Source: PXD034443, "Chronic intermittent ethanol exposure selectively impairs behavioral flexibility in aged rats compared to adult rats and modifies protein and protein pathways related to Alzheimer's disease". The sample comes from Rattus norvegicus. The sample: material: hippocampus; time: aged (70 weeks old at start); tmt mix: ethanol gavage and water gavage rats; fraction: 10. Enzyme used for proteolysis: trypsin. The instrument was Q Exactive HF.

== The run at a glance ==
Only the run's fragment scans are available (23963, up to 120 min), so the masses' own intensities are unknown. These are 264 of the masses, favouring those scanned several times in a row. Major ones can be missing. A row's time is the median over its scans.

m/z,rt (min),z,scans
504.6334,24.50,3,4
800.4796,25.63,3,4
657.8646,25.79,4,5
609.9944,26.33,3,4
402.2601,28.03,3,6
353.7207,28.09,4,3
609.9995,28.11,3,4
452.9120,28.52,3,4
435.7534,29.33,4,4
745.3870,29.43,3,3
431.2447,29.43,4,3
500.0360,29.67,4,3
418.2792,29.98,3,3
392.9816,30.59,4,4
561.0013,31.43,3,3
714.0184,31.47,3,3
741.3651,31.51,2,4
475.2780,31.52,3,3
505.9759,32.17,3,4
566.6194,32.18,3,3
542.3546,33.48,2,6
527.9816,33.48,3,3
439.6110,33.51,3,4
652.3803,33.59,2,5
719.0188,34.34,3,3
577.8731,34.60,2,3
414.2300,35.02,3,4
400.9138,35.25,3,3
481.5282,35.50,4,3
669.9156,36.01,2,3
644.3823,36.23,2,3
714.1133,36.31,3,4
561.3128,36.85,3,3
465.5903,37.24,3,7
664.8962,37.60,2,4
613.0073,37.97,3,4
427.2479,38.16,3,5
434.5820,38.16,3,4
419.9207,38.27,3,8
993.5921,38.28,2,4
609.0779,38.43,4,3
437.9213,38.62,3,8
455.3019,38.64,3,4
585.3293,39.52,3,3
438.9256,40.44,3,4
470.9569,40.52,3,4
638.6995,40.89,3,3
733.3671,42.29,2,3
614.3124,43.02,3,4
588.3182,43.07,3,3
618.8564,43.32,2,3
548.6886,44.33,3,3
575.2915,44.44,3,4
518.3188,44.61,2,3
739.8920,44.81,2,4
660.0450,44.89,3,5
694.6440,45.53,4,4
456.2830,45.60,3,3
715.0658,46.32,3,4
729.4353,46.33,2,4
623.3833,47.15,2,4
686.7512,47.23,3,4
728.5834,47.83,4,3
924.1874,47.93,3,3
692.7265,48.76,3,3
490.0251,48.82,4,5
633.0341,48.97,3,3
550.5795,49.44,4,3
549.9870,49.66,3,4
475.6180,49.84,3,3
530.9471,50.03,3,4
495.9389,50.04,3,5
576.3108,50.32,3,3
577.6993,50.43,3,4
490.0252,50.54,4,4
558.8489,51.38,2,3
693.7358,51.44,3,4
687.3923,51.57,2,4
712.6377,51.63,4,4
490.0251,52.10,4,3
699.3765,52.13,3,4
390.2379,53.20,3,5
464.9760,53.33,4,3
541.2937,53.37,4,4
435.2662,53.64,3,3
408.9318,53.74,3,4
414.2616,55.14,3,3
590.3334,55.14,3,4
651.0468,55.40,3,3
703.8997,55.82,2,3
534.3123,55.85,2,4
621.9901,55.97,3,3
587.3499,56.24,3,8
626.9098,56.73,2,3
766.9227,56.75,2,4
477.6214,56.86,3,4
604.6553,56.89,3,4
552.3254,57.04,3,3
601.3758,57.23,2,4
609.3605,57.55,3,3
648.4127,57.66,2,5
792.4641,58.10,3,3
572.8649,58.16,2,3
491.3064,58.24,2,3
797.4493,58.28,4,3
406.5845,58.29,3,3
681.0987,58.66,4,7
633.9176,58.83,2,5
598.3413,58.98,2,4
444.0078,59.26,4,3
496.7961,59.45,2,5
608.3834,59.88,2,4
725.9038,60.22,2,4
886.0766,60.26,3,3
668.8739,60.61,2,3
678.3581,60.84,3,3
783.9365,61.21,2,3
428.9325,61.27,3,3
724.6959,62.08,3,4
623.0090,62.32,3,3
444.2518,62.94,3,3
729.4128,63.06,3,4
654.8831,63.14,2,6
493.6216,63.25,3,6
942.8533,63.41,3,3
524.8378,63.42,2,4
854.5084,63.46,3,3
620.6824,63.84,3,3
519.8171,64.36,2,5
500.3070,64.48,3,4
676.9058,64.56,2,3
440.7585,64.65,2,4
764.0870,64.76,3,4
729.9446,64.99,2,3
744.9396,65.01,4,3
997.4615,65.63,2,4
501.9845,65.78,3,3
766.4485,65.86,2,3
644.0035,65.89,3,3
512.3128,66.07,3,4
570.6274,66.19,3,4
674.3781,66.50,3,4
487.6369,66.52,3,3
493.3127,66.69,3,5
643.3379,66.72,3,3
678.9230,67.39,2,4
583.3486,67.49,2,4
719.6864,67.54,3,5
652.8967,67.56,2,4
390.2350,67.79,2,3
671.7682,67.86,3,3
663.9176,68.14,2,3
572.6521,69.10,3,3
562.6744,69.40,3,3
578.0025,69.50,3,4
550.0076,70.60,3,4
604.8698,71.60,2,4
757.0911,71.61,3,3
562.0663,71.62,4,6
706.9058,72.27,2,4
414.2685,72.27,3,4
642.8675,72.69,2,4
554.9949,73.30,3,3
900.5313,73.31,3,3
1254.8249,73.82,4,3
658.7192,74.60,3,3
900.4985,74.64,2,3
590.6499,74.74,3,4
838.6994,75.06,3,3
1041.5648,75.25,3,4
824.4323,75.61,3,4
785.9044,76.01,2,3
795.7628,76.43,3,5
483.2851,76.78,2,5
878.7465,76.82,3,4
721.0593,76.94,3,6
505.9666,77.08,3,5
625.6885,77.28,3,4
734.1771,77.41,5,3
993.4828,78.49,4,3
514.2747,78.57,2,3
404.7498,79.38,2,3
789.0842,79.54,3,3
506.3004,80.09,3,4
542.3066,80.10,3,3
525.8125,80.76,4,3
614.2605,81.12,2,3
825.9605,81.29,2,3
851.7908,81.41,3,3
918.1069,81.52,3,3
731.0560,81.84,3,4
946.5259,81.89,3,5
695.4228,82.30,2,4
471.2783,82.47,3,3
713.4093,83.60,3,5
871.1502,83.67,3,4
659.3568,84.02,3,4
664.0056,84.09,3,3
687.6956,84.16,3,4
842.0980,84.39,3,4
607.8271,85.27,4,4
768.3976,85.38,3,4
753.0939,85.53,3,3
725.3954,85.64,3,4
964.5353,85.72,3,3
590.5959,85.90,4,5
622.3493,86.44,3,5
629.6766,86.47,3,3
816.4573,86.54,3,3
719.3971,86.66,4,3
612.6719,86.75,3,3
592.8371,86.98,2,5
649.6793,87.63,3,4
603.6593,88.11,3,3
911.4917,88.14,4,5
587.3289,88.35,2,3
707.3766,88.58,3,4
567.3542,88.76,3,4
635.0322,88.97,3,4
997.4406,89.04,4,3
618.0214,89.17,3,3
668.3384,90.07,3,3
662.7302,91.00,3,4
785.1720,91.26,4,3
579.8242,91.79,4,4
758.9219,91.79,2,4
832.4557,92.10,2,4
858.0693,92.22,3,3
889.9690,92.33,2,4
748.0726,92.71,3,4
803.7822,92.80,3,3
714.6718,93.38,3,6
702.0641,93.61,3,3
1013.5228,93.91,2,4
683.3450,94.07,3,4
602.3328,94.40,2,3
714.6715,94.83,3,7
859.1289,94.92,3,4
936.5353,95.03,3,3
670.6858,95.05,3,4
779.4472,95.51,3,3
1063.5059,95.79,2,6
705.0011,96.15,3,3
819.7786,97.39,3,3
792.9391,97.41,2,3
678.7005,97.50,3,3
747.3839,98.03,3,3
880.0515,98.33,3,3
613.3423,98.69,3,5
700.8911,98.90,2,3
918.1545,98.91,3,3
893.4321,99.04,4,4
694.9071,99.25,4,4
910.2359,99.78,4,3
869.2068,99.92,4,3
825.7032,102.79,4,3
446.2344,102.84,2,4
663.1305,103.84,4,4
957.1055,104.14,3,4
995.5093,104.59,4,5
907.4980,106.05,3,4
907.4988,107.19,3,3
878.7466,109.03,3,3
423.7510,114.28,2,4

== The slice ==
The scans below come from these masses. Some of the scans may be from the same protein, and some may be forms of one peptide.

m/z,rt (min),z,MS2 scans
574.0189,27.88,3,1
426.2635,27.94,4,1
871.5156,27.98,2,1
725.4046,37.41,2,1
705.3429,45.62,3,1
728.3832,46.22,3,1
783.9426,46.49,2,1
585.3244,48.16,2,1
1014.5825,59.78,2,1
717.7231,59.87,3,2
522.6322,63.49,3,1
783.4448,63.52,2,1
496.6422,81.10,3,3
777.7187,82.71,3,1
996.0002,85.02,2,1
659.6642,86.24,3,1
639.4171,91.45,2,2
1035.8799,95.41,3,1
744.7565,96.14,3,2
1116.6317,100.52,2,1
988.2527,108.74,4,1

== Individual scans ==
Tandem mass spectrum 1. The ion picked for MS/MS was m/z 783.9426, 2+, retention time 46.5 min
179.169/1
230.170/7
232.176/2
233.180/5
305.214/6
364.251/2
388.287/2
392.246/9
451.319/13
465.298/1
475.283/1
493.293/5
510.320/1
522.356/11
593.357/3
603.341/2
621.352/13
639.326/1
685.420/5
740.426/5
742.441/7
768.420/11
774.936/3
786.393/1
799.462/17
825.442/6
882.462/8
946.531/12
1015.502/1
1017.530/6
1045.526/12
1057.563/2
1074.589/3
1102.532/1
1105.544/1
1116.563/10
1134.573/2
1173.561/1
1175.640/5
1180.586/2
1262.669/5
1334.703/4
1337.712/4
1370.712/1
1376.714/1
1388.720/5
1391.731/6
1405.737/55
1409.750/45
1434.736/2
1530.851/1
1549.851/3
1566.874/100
Candidate: [TMTpro]-STQFGGYAK[TMTpro] - 99%
From: Heme-binding protein 1 (Hebp1, A0A9K3Y6Z3)
Fragment assignments:
305.21 tag ion
364.25 a_1
392.25 b_1
451.32 y_1
465.30 a_2
475.28 b_2-H2O
493.29 b_2
522.36 y_2
593.36 a_3
603.34 b_3-H2O
621.35 b_3
685.42 y_3
740.43 a_4
742.44 y_4
768.42 b_4
774.94 p-H2O++
799.46 y_5
825.44 b_5
882.46 b_6
946.53 y_6
1017.53 a_7
1045.53 b_7
1057.56 y_7-NH3
1074.59 y_7
1116.56 b_8
1175.64 y_8
1566.87 p

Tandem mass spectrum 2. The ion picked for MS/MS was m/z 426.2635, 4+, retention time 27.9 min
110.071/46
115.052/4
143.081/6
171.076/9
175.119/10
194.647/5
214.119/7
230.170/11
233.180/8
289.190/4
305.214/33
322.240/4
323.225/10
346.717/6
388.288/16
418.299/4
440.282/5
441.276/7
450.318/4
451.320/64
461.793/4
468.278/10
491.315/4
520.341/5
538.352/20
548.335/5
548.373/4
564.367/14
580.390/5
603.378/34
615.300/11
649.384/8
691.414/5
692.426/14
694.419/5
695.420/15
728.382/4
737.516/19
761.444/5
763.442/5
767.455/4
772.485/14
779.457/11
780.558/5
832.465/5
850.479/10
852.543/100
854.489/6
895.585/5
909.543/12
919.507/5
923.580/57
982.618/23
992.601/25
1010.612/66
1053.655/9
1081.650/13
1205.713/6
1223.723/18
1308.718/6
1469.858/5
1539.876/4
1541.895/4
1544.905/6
Candidate: [TMTpro]-K[TMTpro]DASAT[Dehydrated]SK[TMTpro] - 85%
From: Matrin-3 (Matr3, P43244)
Fragment assignments:
143.08 int. T[Dehydrated]S-CO
171.08 int. T[Dehydrated]S
305.21 tag ion
346.72 y_4++
451.32 y_1
520.34 y_2-H2O
538.35 y_2
603.38 y_3-H2O
692.43 y_4
737.52 b_1
761.44 y_5-H2O
779.46 y_5
852.54 b_2
895.59 a_3
923.58 b_3
982.62 a_4
992.60 b_4-H2O
1010.61 b_4
1053.66 a_5
1081.65 b_5

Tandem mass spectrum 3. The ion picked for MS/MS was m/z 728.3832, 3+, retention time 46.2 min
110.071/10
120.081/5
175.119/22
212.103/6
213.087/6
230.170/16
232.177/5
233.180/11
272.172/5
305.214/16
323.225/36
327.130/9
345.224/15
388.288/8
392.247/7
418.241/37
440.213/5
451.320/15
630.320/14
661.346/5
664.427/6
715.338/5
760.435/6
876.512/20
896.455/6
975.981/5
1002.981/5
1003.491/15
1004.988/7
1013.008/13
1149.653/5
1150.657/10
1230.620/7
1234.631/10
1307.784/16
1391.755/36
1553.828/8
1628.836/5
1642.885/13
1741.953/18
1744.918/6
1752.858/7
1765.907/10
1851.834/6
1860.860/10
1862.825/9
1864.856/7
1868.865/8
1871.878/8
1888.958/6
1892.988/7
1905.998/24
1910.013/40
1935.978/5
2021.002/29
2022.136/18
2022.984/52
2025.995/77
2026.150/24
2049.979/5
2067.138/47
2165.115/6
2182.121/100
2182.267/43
Candidate: [TMTpro]-SYC[Carbamidomethyl]FTASK[TMTpro]PDGSVR - 90%
From: Alpha-1,3-glucosyltransferase (Alg8, E9PT91)
Fragment assignments:
120.08 Imm-F
175.12 y_1
305.21 tag ion
392.25 b_1
418.24 y_4
630.32 y_6
715.34 b_3
896.46 y_13++
1149.65 y_8
1553.83 b_8
1628.84 y_12
1765.91 b_10

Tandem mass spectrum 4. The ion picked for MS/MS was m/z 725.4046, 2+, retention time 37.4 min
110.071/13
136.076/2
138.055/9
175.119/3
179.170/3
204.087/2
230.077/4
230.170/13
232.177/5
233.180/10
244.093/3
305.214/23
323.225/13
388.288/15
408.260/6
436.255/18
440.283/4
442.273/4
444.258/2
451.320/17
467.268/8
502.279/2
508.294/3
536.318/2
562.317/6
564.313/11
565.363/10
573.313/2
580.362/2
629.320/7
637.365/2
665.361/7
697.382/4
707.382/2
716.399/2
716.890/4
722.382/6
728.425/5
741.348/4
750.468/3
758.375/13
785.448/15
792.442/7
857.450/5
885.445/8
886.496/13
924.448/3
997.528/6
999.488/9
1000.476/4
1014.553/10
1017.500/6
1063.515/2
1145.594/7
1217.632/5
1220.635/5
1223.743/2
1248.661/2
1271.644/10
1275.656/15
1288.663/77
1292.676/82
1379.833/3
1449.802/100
Candidate: [TMTpro]-MQTGYNK[TMTpro] - 99%
From: non-specific serine/threonine protein kinase (Stk38l, A0ABK0LVI7)
Fragment assignments:
136.08 Imm-Y
305.21 tag ion
408.26 a_1
436.26 b_1
451.32 y_1
536.32 a_2
564.31 b_2
565.36 y_2
637.37 a_3
665.36 b_3
716.40 p-H2O++
716.89 p-NH3++
722.38 b_4
728.43 y_3
785.45 y_4
857.45 a_5
885.45 b_5
886.50 y_5
997.53 y_6-NH3
999.49 b_6
1014.55 y_6
1449.80 p

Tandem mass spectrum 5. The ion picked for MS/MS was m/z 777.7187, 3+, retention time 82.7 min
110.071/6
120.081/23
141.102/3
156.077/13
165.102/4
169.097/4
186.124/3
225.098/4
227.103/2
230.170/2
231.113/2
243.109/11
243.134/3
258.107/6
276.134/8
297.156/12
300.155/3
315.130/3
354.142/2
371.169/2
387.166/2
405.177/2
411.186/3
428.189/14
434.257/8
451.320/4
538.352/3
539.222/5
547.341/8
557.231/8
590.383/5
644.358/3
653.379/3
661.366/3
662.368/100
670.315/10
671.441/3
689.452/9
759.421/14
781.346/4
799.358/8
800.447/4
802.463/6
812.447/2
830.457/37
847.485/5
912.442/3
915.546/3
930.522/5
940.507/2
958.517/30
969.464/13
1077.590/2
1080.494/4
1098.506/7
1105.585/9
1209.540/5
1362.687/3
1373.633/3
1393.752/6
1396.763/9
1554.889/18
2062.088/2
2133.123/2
Candidate: [TMTpro]-ELDPAQFQEGLELEGQSH - 99%
From: Osmosensitive cation channel TMEM63C (Tmem63c, D3ZNF5)
Fragment assignments:
110.07 Imm-H
120.08 Imm-F
141.10 int. PA-CO
156.08 y_1
169.10 int. PA
225.10 y_2-H2O
243.11 y_2
243.13 int. LE
258.11 int. QE
276.13 int. QF
297.16 int. PAQ
300.16 int. EGL
315.13 int. QEG
354.14 y_3-NH3
371.17 y_3
387.17 int. FQE-H2O
405.18 int. FQE
428.19 y_4
434.26 b_1
539.22 y_5-H2O
547.34 b_2
557.23 y_5
644.36 b_3-H2O
662.37 b_3
670.32 y_6
759.42 b_4
781.35 y_7-H2O
799.36 y_7
802.46 a_5
812.45 b_5-H2O
830.46 b_5
912.44 y_8
930.52 a_6
940.51 b_6-H2O
958.52 b_6
969.46 y_9
1077.59 a_7
1080.49 y_10-H2O
1098.51 y_10
1105.59 b_7
1209.54 y_11-NH3
1362.69 b_9
1373.63 y_12
Looks chimeric with: [TMTpro]-ALTVPELTQQM[Oxidation]FDSK[TMTpro], 3+, precursor 778.09. Ions: y_1 451.32, y_2 538.35, b_3 590.38, y_3 653.38, b_4 689.45, y_4 800.45, b_6 915.55

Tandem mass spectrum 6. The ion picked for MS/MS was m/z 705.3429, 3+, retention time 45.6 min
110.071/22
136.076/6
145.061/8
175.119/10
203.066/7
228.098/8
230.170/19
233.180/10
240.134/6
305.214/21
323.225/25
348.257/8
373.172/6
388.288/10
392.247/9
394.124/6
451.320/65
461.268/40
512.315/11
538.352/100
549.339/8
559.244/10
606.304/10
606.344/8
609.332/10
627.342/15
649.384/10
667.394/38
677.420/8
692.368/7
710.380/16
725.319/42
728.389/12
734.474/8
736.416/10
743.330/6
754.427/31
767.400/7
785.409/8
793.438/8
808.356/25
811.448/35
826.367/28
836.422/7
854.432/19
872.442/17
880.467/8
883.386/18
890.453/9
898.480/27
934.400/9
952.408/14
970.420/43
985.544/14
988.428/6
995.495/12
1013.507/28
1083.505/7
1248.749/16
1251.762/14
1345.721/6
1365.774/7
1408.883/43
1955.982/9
Candidate: [TMTpro]-SS[Phospho]PSTGSLDSGSESK[TMTpro] - 99%
From: Arf-GAP with coiled-coil, ANK repeat and PH domain-containing protein 2 (Acap2, Q5FVC7)
Fragment assignments:
145.06 int. GS
203.07 int. DS
305.21 tag ion
373.17 int. GSLD
392.25 b_1
451.32 y_1
461.27 b_2-H3PO4
538.35 y_2
559.24 b_2
649.38 y_3-H2O
667.39 y_3
725.32 b_4-H2O
736.42 y_4-H2O
743.33 b_4
754.43 y_4
793.44 y_5-H2O
811.45 y_5
826.37 b_5-H2O
880.47 y_6-H2O
883.39 b_6-H2O
890.45 b_7-H3PO4
898.48 y_6
970.42 b_7-H2O
988.43 b_7
995.50 y_7-H2O
1013.51 y_7
1083.51 b_8-H2O

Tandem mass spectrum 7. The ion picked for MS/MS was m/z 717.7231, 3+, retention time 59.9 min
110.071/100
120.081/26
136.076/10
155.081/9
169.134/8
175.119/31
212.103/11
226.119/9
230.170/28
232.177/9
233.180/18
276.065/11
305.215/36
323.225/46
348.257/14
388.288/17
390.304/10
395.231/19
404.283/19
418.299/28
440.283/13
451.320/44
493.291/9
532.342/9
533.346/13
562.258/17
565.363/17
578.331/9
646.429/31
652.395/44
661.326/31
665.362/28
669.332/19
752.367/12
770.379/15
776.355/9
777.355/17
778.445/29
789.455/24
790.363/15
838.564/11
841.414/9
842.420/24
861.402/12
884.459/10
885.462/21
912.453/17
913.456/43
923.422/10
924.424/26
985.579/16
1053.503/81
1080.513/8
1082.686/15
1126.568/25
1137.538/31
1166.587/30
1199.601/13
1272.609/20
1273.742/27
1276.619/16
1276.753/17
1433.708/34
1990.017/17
Candidate: [TMTpro]-LC[Carbamidomethyl]SIC[Carbamidomethyl]DLPVHSNK[TMTpro] - 99%
From: Matrin-3 (Matr3, P43244)
Fragment assignments:
110.07 Imm-H
305.22 tag ion
390.30 a_1
395.23 y_4++
418.30 b_1
451.32 y_1
493.29 y_6++
565.36 y_2
578.33 b_2
652.40 y_3
665.36 b_3
778.45 b_4
789.46 y_4
842.42 b_12-NH3++
985.58 y_6
1053.50 b_6
1166.59 b_7

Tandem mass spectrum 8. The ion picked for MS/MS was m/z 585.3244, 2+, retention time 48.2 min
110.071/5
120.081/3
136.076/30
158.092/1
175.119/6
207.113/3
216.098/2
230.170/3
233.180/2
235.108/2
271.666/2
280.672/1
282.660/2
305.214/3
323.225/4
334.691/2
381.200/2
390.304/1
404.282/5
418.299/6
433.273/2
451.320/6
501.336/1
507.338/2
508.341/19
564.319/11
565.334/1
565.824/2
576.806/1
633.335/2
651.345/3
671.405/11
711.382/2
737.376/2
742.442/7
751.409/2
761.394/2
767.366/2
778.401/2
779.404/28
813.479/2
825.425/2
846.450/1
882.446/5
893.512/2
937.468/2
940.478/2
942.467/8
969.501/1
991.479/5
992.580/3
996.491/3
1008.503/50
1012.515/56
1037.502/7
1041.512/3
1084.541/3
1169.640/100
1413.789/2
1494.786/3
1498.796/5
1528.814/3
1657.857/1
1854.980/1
Candidate: [TMTpro]-QFMNGIR - 50% / [TMTpro]-VC[Carbamidomethyl]FNLGR - 10%
From: Arf-GAP with coiled-coil, ANK repeat and PH domain-containing protein 2 (Acap2, Q5FVC7), if the peptide is right
Fragment assignments, assuming the first:
120.08 Imm-F
158.09 y_1-NH3
175.12 y_1
305.21 tag ion
433.27 b_1
576.81 p-NH3++
711.38 b_3
737.38 y_6
825.43 b_4
882.45 b_5
1169.64 p

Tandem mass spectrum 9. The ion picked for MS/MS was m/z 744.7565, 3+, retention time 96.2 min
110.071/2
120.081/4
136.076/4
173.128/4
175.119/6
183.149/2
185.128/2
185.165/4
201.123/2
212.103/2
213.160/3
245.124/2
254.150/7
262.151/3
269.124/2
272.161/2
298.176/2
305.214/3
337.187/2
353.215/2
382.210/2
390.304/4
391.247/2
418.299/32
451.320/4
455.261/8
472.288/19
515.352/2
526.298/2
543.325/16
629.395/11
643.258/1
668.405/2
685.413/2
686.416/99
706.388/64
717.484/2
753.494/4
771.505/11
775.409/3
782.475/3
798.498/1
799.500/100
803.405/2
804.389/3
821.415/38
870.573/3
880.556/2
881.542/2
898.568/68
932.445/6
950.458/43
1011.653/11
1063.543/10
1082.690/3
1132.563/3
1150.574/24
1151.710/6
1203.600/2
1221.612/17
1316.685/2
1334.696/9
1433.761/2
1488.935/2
Candidate: [TMTpro]-LPNGLVIASLEN[Deamidated]YAPLSR - 99%
From: Cytochrome b-c1 complex subunit 2, mitochondrial (Uqcrc2, P32551)
Fragment assignments:
136.08 Imm-Y
173.13 int. SL-CO
175.12 y_1
185.13 int. IA
185.17 int. LV-CO
201.12 int. SL
212.10 int. PN
213.16 int. LV
245.12 y_2-NH3
254.15 int. IAS-H2O
262.15 y_2
269.12 int. PNG
272.16 int. IAS
298.18 int. PLS
305.21 tag ion
382.21 int. PNGL
390.30 a_1
418.30 b_1
455.26 y_4-NH3
472.29 y_4
515.35 b_2
526.30 y_5-NH3
543.33 y_5
629.40 b_3
668.41 b_4-H2O
686.42 b_4
706.39 y_6
771.51 a_5
782.48 b_5-NH3
799.50 b_5
803.41 y_7-H2O
804.39 y_7-NH3
821.42 y_7
870.57 a_6
880.56 b_6-H2O
881.54 b_6-NH3
898.57 b_6
932.45 y_8-H2O
950.46 y_8
1011.65 b_7
1063.54 y_9
1082.69 b_8
1132.56 y_10-H2O
1150.57 y_10
1151.71 b_9-H2O
1203.60 y_11-H2O
1221.61 y_11
1316.69 y_12-H2O
1334.70 y_12
1433.76 y_13

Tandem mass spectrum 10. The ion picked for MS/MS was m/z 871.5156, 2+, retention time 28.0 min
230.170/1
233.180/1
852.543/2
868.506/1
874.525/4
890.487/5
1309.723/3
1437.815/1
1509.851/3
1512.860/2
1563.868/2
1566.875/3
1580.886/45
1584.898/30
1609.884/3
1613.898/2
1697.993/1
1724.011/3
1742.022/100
Candidate: [TMTpro]-K[TMTpro]DASATSK[TMTpro] and a sodium ion in place of a proton (+21.982 Da), position not fixed by the fragments - 35%
From: Matrin-3 (Matr3, P43244), if the peptide is right
Fragment assignments:
868.51 y_6
874.53 b_2
1742.02 p

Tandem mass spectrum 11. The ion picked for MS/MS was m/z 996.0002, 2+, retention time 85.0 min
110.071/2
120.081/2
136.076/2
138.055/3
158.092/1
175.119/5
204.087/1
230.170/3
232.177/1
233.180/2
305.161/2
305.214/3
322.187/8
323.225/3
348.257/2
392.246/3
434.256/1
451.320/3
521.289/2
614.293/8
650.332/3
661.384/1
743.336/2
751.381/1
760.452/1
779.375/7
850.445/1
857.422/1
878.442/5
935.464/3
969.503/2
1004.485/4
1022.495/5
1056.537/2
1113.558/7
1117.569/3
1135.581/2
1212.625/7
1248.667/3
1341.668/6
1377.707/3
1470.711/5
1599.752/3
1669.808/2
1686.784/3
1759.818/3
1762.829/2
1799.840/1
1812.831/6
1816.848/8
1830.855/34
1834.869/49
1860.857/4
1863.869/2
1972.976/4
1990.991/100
Candidate: [TMTpro]-SEEEVGSLIEYEFR - 99%
From: a variant or close relative of Integrin subunit alpha 6 (Itga6, A0ABK0LL92)
Fragment assignments:
120.08 Imm-F
136.08 Imm-Y
158.09 y_1-NH3
175.12 y_1
305.16 y_2-NH3
305.21 tag ion
322.19 y_2
392.25 b_1
521.29 b_2
614.29 y_4
650.33 b_3
743.34 y_5
751.38 a_4
779.38 b_4
850.45 a_5
878.44 b_5
935.46 b_6
969.50 y_7
1004.49 b_7-H2O
1022.50 b_7
1056.54 y_8
1113.56 y_9
1117.57 b_8-H2O
1135.58 b_8
1212.63 y_10
1248.67 b_9
1341.67 y_11
1377.71 b_10
1470.71 y_12
1599.75 y_13
1669.81 b_12
1990.99 p

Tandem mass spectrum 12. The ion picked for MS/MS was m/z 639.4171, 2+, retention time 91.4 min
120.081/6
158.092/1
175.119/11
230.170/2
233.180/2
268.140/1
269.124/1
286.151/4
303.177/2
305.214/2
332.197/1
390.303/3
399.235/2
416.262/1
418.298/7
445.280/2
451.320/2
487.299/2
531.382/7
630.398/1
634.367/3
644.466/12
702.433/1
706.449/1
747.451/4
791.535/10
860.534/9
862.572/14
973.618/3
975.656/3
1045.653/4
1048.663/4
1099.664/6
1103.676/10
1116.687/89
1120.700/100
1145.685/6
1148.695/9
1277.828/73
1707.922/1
Candidate: [TMTpro]-LLLFAIQR - 99%
From: Vacuolar protein sorting-associated protein 53 homolog (Vps53, A6HGU5)
Fragment assignments:
120.08 Imm-F
158.09 y_1-NH3
175.12 y_1
286.15 y_2-NH3
303.18 y_2
305.21 tag ion
332.20 int. LFA
390.30 a_1
399.24 y_3-NH3
416.26 y_3
418.30 b_1
445.28 int. LLFA
487.30 y_4
531.38 b_2
634.37 y_5
644.47 b_3
747.45 y_6
791.54 b_4
860.53 y_7
862.57 b_5
975.66 b_6
1277.83 p

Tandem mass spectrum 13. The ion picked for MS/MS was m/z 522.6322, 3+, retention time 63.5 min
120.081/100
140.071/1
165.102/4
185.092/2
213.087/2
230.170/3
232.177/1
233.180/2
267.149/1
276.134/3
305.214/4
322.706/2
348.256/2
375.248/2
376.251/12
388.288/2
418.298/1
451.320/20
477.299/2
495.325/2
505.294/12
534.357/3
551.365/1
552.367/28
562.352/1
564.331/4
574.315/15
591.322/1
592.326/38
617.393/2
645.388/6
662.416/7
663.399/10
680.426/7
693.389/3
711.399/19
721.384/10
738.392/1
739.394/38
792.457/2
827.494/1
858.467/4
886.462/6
Candidate: [TMTpro]-AESFFQTK[TMTpro] - 99%
From: Acylamino-acid-releasing enzyme (Apeh, P13676)
Fragment assignments:
120.08 Imm-F
276.13 int. FQ
305.21 tag ion
348.26 a_1
376.25 b_1
451.32 y_1
477.30 a_2
505.29 b_2
534.36 y_2-H2O
552.37 y_2
564.33 a_3
574.32 b_3-H2O
592.33 b_3
662.42 y_3-H2O
663.40 y_3-NH3
680.43 y_3
711.40 a_4
721.38 b_4-H2O
739.39 b_4
827.49 y_4
858.47 a_5
886.46 b_5

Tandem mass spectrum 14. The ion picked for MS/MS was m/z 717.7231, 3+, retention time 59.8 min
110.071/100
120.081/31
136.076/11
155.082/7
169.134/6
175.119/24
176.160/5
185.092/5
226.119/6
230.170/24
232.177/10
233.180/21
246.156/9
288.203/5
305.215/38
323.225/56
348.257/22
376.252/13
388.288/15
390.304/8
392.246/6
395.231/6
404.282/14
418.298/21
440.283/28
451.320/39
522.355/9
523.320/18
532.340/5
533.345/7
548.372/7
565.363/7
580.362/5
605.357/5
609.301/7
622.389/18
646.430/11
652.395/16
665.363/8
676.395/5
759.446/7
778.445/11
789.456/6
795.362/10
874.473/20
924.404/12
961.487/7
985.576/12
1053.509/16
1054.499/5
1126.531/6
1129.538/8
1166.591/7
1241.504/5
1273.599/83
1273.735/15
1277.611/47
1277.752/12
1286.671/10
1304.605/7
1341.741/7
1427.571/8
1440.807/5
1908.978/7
Same precursor as scan 7 and at about the same time. Recurring here: that scan's b_6, b_7, y_1, y_2, y_3, y_4, y_4++ and y_6.
Candidate: [TMTpro]-LC[Carbamidomethyl]SIC[Carbamidomethyl]DLPVHSNK[TMTpro] - 99%
From: Matrin-3 (Matr3, P43244)
Fragment assignments:
110.07 Imm-H
305.22 tag ion
390.30 a_1
395.23 y_4++
418.30 b_1
451.32 y_1
565.36 y_2
652.40 y_3
665.36 b_3
778.45 b_4
789.46 y_4
985.58 y_6
1053.51 b_6
1166.59 b_7

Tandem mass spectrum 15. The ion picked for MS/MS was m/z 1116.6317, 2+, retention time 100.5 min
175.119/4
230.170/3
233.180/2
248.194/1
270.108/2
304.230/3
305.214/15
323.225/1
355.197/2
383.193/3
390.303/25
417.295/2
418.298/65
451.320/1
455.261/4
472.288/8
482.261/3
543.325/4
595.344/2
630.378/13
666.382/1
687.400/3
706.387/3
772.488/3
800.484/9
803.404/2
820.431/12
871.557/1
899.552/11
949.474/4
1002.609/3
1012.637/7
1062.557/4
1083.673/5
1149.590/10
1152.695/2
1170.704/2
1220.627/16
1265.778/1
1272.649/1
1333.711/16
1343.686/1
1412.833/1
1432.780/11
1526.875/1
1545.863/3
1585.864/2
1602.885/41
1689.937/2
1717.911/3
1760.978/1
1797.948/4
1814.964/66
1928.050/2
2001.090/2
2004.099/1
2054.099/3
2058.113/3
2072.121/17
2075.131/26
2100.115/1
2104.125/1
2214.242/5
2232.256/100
Same neutral mass as scan 9, at another charge, but 4 min later. A modification may sit on another residue here, which would move the fragments between the two sites. The peaks in common include that scan's b_1, y_1, y_4, y_5 and y_6.
Candidate: [TMTpro]-LPN[Deamidated]GLVIASLENYAPLSR - 99%
From: Cytochrome b-c1 complex subunit 2, mitochondrial (Uqcrc2, P32551)
Fragment assignments:
175.12 y_1
270.11 int. PN[Deamidated]G
305.21 tag ion
383.19 int. PN[Deamidated]GL
390.30 a_1
418.30 b_1
455.26 y_4-NH3
472.29 y_4
482.26 int. PN[Deamidated]GLV
543.33 y_5
595.34 int. PN[Deamidated]GLVI
630.38 b_3
687.40 b_4
706.39 y_6
772.49 a_5
800.48 b_5
803.40 y_7-NH3
820.43 y_7
871.56 a_6
899.55 b_6
949.47 y_8
1012.64 b_7
1062.56 y_9
1083.67 b_8
1149.59 y_10
1152.70 b_9-H2O
1170.70 b_9
1220.63 y_11
1265.78 b_10-H2O
1333.71 y_12
1412.83 b_11
1432.78 y_13
1526.88 b_12
1545.86 y_14
1585.86 y_15-NH3
1602.89 y_15
1689.94 b_13
1717.91 y_16
1760.98 b_14
1797.95 y_17-NH3
1814.96 y_17
2232.26 p

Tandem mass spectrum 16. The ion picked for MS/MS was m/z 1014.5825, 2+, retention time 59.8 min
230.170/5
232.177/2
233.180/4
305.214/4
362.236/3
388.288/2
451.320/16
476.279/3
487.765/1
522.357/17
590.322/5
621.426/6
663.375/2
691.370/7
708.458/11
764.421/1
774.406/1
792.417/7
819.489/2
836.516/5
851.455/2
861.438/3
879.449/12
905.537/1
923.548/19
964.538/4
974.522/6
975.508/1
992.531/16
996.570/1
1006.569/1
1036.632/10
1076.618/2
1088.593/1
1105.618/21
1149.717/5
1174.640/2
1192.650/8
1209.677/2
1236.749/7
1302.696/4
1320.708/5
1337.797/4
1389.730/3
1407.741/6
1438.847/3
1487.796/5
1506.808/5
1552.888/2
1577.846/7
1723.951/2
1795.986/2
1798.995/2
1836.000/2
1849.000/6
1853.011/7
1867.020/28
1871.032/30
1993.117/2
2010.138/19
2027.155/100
Candidate: [TMTpro]-GNNTTSLLSQSVAK[TMTpro] - 99%
From: Cytochrome b-c1 complex subunit 2, mitochondrial (Uqcrc2, P32551)
Fragment assignments:
305.21 tag ion
362.24 b_1
451.32 y_1
476.28 b_2
522.36 y_2
590.32 b_3
621.43 y_3
663.38 a_4
691.37 b_4
708.46 y_4
764.42 a_5
774.41 b_5-H2O
792.42 b_5
819.49 y_5-NH3
836.52 y_5
851.46 a_6
861.44 b_6-H2O
879.45 b_6
905.54 y_6-H2O
923.55 y_6
964.54 a_7
974.52 b_7-H2O
975.51 b_7-NH3
992.53 b_7
1036.63 y_7
1088.59 b_8-NH3
1105.62 b_8
1149.72 y_8
1174.64 b_9-H2O
1192.65 b_9
1236.75 y_9
1302.70 b_10-H2O
1320.71 b_10
1337.80 y_10
1389.73 b_11-H2O
1407.74 b_11
1438.85 y_11
1506.81 b_12
1552.89 y_12
1577.85 b_13

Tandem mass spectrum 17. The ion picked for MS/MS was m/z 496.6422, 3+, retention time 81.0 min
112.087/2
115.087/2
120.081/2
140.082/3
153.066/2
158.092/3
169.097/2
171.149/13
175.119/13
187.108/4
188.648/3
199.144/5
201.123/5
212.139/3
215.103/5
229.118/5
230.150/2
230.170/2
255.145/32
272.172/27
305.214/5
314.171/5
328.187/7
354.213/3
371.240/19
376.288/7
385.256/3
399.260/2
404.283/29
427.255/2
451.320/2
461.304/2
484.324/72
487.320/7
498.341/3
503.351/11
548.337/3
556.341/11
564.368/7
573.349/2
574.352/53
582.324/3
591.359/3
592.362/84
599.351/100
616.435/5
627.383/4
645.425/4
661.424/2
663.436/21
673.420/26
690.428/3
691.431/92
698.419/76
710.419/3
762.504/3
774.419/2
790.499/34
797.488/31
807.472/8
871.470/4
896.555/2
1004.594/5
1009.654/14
Candidate: [TMTpro]-VTSVVVDIVPR - 99%
From: Acylamino-acid-releasing enzyme (Apeh, P13676)
Fragment assignments:
112.09 Imm-R-NH3
158.09 y_1-NH3
169.10 int. SV-H2O
171.15 int. VV-CO
175.12 y_1
187.11 int. SV
199.14 int. VV
201.12 int. DI-CO
215.10 int. VD
229.12 int. DI
255.15 y_2-NH3
272.17 y_2
305.21 tag ion
314.17 int. VVD
328.19 int. VDI
354.21 y_3-NH3
371.24 y_3
376.29 a_1
404.28 b_1
427.26 int. VVDI
484.32 y_4
487.32 b_2-H2O
564.37 a_3
574.35 b_3-H2O
582.32 y_5-NH3
592.36 b_3
599.35 y_5
663.44 a_4
673.42 b_4-H2O
691.43 b_4
698.42 y_6
762.50 a_5
790.50 b_5
797.49 y_7
896.56 y_8
1004.59 b_7

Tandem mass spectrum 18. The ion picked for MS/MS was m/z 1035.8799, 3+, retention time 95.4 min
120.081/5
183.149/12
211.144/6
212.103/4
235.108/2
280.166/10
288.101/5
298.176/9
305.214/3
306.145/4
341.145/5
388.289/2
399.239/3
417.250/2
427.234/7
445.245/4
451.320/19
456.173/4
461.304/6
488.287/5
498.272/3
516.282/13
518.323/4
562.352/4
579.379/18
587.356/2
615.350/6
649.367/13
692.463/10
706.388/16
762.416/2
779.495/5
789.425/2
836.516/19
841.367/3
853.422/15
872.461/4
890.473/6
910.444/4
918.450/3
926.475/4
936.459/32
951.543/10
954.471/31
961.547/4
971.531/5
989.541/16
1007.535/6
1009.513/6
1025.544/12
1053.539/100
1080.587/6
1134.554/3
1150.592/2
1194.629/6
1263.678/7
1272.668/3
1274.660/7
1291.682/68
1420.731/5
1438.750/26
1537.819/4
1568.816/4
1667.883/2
Candidate: [TMTpro]-GVGMGM[Oxidation]TVPISFAVFPNEDGSLQK[TMTpro] - 99%
From: Heme-binding protein 1 (Hebp1, A0A9K3Y6Z3)
Fragment assignments:
120.08 Imm-F
183.15 int. PI-CO
211.14 int. PI
212.10 int. PN
235.11 int. SF
280.17 int. TVP-H2O
298.18 int. TVP
305.21 tag ion
306.15 int. SFA
341.15 int. PNE
445.25 int. PISF
451.32 y_1
456.17 int. PNED
461.30 b_2
516.28 int. PISFA
518.32 b_3
562.35 y_2-NH3
579.38 y_2
615.35 int. PISFAV
649.37 b_4
692.46 y_3
706.39 b_5
779.50 y_4
789.43 b_6-CH4SO
836.52 y_5
853.42 b_6
890.47 b_7-CH4SO
926.48 a_7
936.46 b_7-H2O
951.54 y_6
954.47 b_7
989.54 b_8-CH4SO
1025.54 a_8
1053.54 b_8
1080.59 y_7
1150.59 b_9
1194.63 y_8
1263.68 b_10
1274.66 y_9-NH3
1291.68 y_9
1420.73 y_10-H2O
1438.75 y_10
1537.82 y_11
1568.82 b_13
1667.88 b_14

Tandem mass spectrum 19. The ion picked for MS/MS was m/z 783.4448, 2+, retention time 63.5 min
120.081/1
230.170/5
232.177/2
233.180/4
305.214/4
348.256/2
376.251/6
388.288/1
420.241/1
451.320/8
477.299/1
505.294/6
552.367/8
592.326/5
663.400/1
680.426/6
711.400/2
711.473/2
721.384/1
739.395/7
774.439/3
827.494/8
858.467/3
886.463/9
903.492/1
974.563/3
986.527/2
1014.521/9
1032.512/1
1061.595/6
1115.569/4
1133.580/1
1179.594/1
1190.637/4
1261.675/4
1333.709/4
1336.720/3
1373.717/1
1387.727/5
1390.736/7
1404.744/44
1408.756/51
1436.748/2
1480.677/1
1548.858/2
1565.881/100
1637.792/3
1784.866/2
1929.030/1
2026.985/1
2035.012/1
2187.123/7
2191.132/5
The same neutral mass as scan 13, in a different charge state and at about the same time. Recurring here: scan 13's b_2, b_3, b_4, b_5, y_1, y_2, y_3 and y_4.
Candidate: [TMTpro]-AESFFQTK[TMTpro] - 99%
From: Acylamino-acid-releasing enzyme (Apeh, P13676)
Fragment assignments:
120.08 Imm-F
305.21 tag ion
348.26 a_1
376.25 b_1
451.32 y_1
477.30 a_2
505.29 b_2
552.37 y_2
592.33 b_3
663.40 y_3-NH3
680.43 y_3
711.40 a_4
721.38 b_4-H2O
739.40 b_4
774.44 p-H2O++
827.49 y_4
858.47 a_5
886.46 b_5
974.56 y_5
986.53 a_6
1014.52 b_6
1061.60 y_6
1115.57 b_7
1190.64 y_7
1565.88 p

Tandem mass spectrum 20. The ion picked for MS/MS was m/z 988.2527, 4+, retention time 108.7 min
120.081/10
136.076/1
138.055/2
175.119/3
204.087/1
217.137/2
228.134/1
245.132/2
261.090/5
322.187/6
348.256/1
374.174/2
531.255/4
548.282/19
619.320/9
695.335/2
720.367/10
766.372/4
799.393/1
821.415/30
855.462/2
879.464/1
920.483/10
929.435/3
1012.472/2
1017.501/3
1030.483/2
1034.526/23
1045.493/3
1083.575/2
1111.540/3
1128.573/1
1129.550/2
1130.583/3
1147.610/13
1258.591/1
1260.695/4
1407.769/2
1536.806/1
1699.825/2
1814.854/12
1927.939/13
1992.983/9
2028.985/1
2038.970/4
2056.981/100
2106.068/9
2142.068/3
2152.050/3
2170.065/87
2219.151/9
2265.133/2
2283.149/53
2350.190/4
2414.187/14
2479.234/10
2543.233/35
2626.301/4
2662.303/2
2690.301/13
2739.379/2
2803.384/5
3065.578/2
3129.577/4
Candidate: [TMTpro]-ENM[Oxidation]AYTVEGIRDDIEILMEFLLNVTTAPEFR - 99%
From: Cytochrome b-c1 complex subunit 2, mitochondrial (Uqcrc2, P32551)
Fragment assignments:
120.08 Imm-F
136.08 Imm-Y
175.12 y_1
217.14 int. LM-CO
228.13 int. LN
245.13 int. LM
261.09 int. ME
322.19 y_2
374.17 int. LME
531.26 y_4-NH3
548.28 y_4
619.32 y_5
695.34 b_3
720.37 y_6
766.37 b_4
821.42 y_7
920.48 y_8
929.44 b_5
1012.47 b_6-H2O
1017.50 y_9-NH3
1030.48 b_6
1034.53 y_9
1111.54 b_7-H2O
1129.55 b_7
1130.58 y_10-NH3
1147.61 y_10
1258.59 b_8
1260.70 y_11
1407.77 y_12
1536.81 y_13
1699.83 b_12
1814.85 b_13
1927.94 b_14
1992.98 b_15-CH4SO
2028.99 a_15
2038.97 b_15-H2O
2056.98 b_15
2106.07 b_16-CH4SO
2142.07 a_16
2152.05 b_16-H2O
2170.07 b_16
2219.15 b_17-CH4SO
2265.13 b_17-H2O
2283.15 b_17
2350.19 b_18-CH4SO
2414.19 b_18
2479.23 b_19-CH4SO
2543.23 b_19
2626.30 b_20-CH4SO
2662.30 a_20
2690.30 b_20
2739.38 b_21-CH4SO
2803.38 b_21
3065.58 b_24-CH4SO
3129.58 b_24

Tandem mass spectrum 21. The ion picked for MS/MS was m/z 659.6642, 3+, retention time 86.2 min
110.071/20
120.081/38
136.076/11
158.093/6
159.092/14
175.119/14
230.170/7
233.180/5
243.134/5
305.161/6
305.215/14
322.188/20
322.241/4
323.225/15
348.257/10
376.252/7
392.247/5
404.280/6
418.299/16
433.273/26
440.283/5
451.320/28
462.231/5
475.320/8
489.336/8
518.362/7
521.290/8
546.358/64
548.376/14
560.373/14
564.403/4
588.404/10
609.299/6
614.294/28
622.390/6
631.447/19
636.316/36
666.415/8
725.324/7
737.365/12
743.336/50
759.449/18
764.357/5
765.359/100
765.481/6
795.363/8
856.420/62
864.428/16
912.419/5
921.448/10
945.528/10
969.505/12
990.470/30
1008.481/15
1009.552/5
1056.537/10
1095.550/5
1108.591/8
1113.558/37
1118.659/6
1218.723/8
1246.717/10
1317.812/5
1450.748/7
Candidate: [TMTpro]-SEDEVGSLIEYEFR - 99%
From: Integrin subunit alpha 6 (Itga6, A0ABK0LL92)
Fragment assignments:
120.08 Imm-F
136.08 Imm-Y
158.09 y_1-NH3
175.12 y_1
243.13 int. IE
305.16 y_2-NH3
305.22 tag ion
322.19 y_2
392.25 b_1
521.29 b_2
614.29 y_4
636.32 b_3
725.32 y_5-H2O
737.37 a_4
743.34 y_5
765.36 b_4
856.42 y_6
864.43 b_5
921.45 b_6
969.51 y_7
990.47 b_7-H2O
1008.48 b_7
1056.54 y_8
1095.55 y_9-H2O
1113.56 y_9

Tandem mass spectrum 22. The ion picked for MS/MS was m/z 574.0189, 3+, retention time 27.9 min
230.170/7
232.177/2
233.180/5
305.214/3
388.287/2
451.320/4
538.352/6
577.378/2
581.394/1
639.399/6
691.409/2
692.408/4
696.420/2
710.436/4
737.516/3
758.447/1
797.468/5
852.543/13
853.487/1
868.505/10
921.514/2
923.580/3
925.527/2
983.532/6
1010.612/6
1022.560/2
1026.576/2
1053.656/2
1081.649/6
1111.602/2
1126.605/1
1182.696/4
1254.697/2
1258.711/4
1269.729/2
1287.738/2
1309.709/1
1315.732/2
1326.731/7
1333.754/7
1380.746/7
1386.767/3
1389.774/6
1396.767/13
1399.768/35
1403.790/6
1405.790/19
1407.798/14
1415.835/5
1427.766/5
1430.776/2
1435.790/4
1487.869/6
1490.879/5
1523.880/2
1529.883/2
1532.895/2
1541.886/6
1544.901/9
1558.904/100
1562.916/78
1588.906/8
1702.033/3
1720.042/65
Compared with scan 2, this peptide measures about 18.01 Da heavier. Shared peaks include that scan's b_1, b_2, b_3, b_4, b_5, y_1 and y_2. Shifted by that mass: scan 2's y_4 to 710.44, y_5 to 797.47.
Candidate: [TMTpro]-K[TMTpro]DASATSK[TMTpro] - 90%
From: Matrin-3 (Matr3, P43244)
Fragment assignments:
305.21 tag ion
451.32 y_1
538.35 y_2
639.40 y_3
710.44 y_4
737.52 b_1
797.47 y_5
852.54 b_2
868.51 y_6
923.58 b_3
983.53 y_7
1010.61 b_4
1053.66 a_5
1081.65 b_5
1182.70 b_6
1269.73 b_7
1720.04 p

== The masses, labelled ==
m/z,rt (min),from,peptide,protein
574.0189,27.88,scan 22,[TMTpro]-K[TMTpro]DASATSK[TMTpro],Matr3
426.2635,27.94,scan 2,[TMTpro]-K[TMTpro]DASAT[Dehydrated]SK[TMTpro],Matr3
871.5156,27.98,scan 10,[TMTpro]-K[TMTpro]DASATSK[TMTpro] with a sodium ion in place of a proton (+21.982 Da); the site is not settled (only a guess),"Matr3, if the peptide is right"
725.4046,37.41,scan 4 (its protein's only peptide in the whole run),[TMTpro]-MQTGYNK[TMTpro],Stk38l (rests on one peptide)
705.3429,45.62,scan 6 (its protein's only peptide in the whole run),[TMTpro]-SS[Phospho]PSTGSLDSGSESK[TMTpro],Acap2 (rests on one peptide)
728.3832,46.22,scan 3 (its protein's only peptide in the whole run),[TMTpro]-SYC[Carbamidomethyl]FTASK[TMTpro]PDGSVR,Alg8 (rests on one peptide)
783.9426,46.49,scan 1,[TMTpro]-STQFGGYAK[TMTpro],Hebp1
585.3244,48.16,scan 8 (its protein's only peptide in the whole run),[TMTpro]-QFMNGIR (uncertain),"Acap2, if the peptide is right (rests on one peptide)"
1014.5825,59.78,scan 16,[TMTpro]-GNNTTSLLSQSVAK[TMTpro],Uqcrc2
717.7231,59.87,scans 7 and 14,[TMTpro]-LC[Carbamidomethyl]SIC[Carbamidomethyl]DLPVHSNK[TMTpro],Matr3
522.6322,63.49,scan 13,[TMTpro]-AESFFQTK[TMTpro],Apeh
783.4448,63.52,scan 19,[TMTpro]-AESFFQTK[TMTpro],Apeh
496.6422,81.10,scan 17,[TMTpro]-VTSVVVDIVPR,Apeh
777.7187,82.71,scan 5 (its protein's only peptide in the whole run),[TMTpro]-ELDPAQFQEGLELEGQSH,Tmem63c (rests on one peptide)
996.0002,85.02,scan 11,[TMTpro]-SEEEVGSLIEYEFR,a variant or close relative of Itga6
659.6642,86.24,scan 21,[TMTpro]-SEDEVGSLIEYEFR,Itga6
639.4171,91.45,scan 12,[TMTpro]-LLLFAIQR,Vps53
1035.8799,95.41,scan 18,[TMTpro]-GVGMGM[Oxidation]TVPISFAVFPNEDGSLQK[TMTpro],Hebp1
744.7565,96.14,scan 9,[TMTpro]-LPNGLVIASLEN[Deamidated]YAPLSR,Uqcrc2
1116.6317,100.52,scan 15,[TMTpro]-LPN[Deamidated]GLVIASLENYAPLSR,Uqcrc2
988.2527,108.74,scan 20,[TMTpro]-ENM[Oxidation]AYTVEGIRDDIEILMEFLLNVTTAPEFR,Uqcrc2

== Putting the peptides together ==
- Scans 1 and 18: 2 peptides of Heme-binding protein 1 (Hebp1, A0A9K3Y6Z3). These scans cover residues 73-96 and 132-140 of its 190 residues.
- Scans 2, 7, 14 and 22: 2 peptides of Matrin-3 (Matr3, P43244). These scans cover residues 292-304 and 702-709 of its 845 residues. Scan 10 may belong here too.
- Scans 9, 15, 16 and 20: 3 peptides of Cytochrome b-c1 complex subunit 2, mitochondrial (Uqcrc2, P32551). These scans cover residues 42-59, 116-146 and 301-314 of its 452 residues.
- Scans 11 and 21: 2 peptides of Integrin subunit alpha 6 (Itga6, A0ABK0LL92) or of its close relatives.
- Scans 13, 17 and 19: 2 peptides of Acylamino-acid-releasing enzyme (Apeh, P13676). These scans cover residues 173-180 and 340-350 of its 732 residues.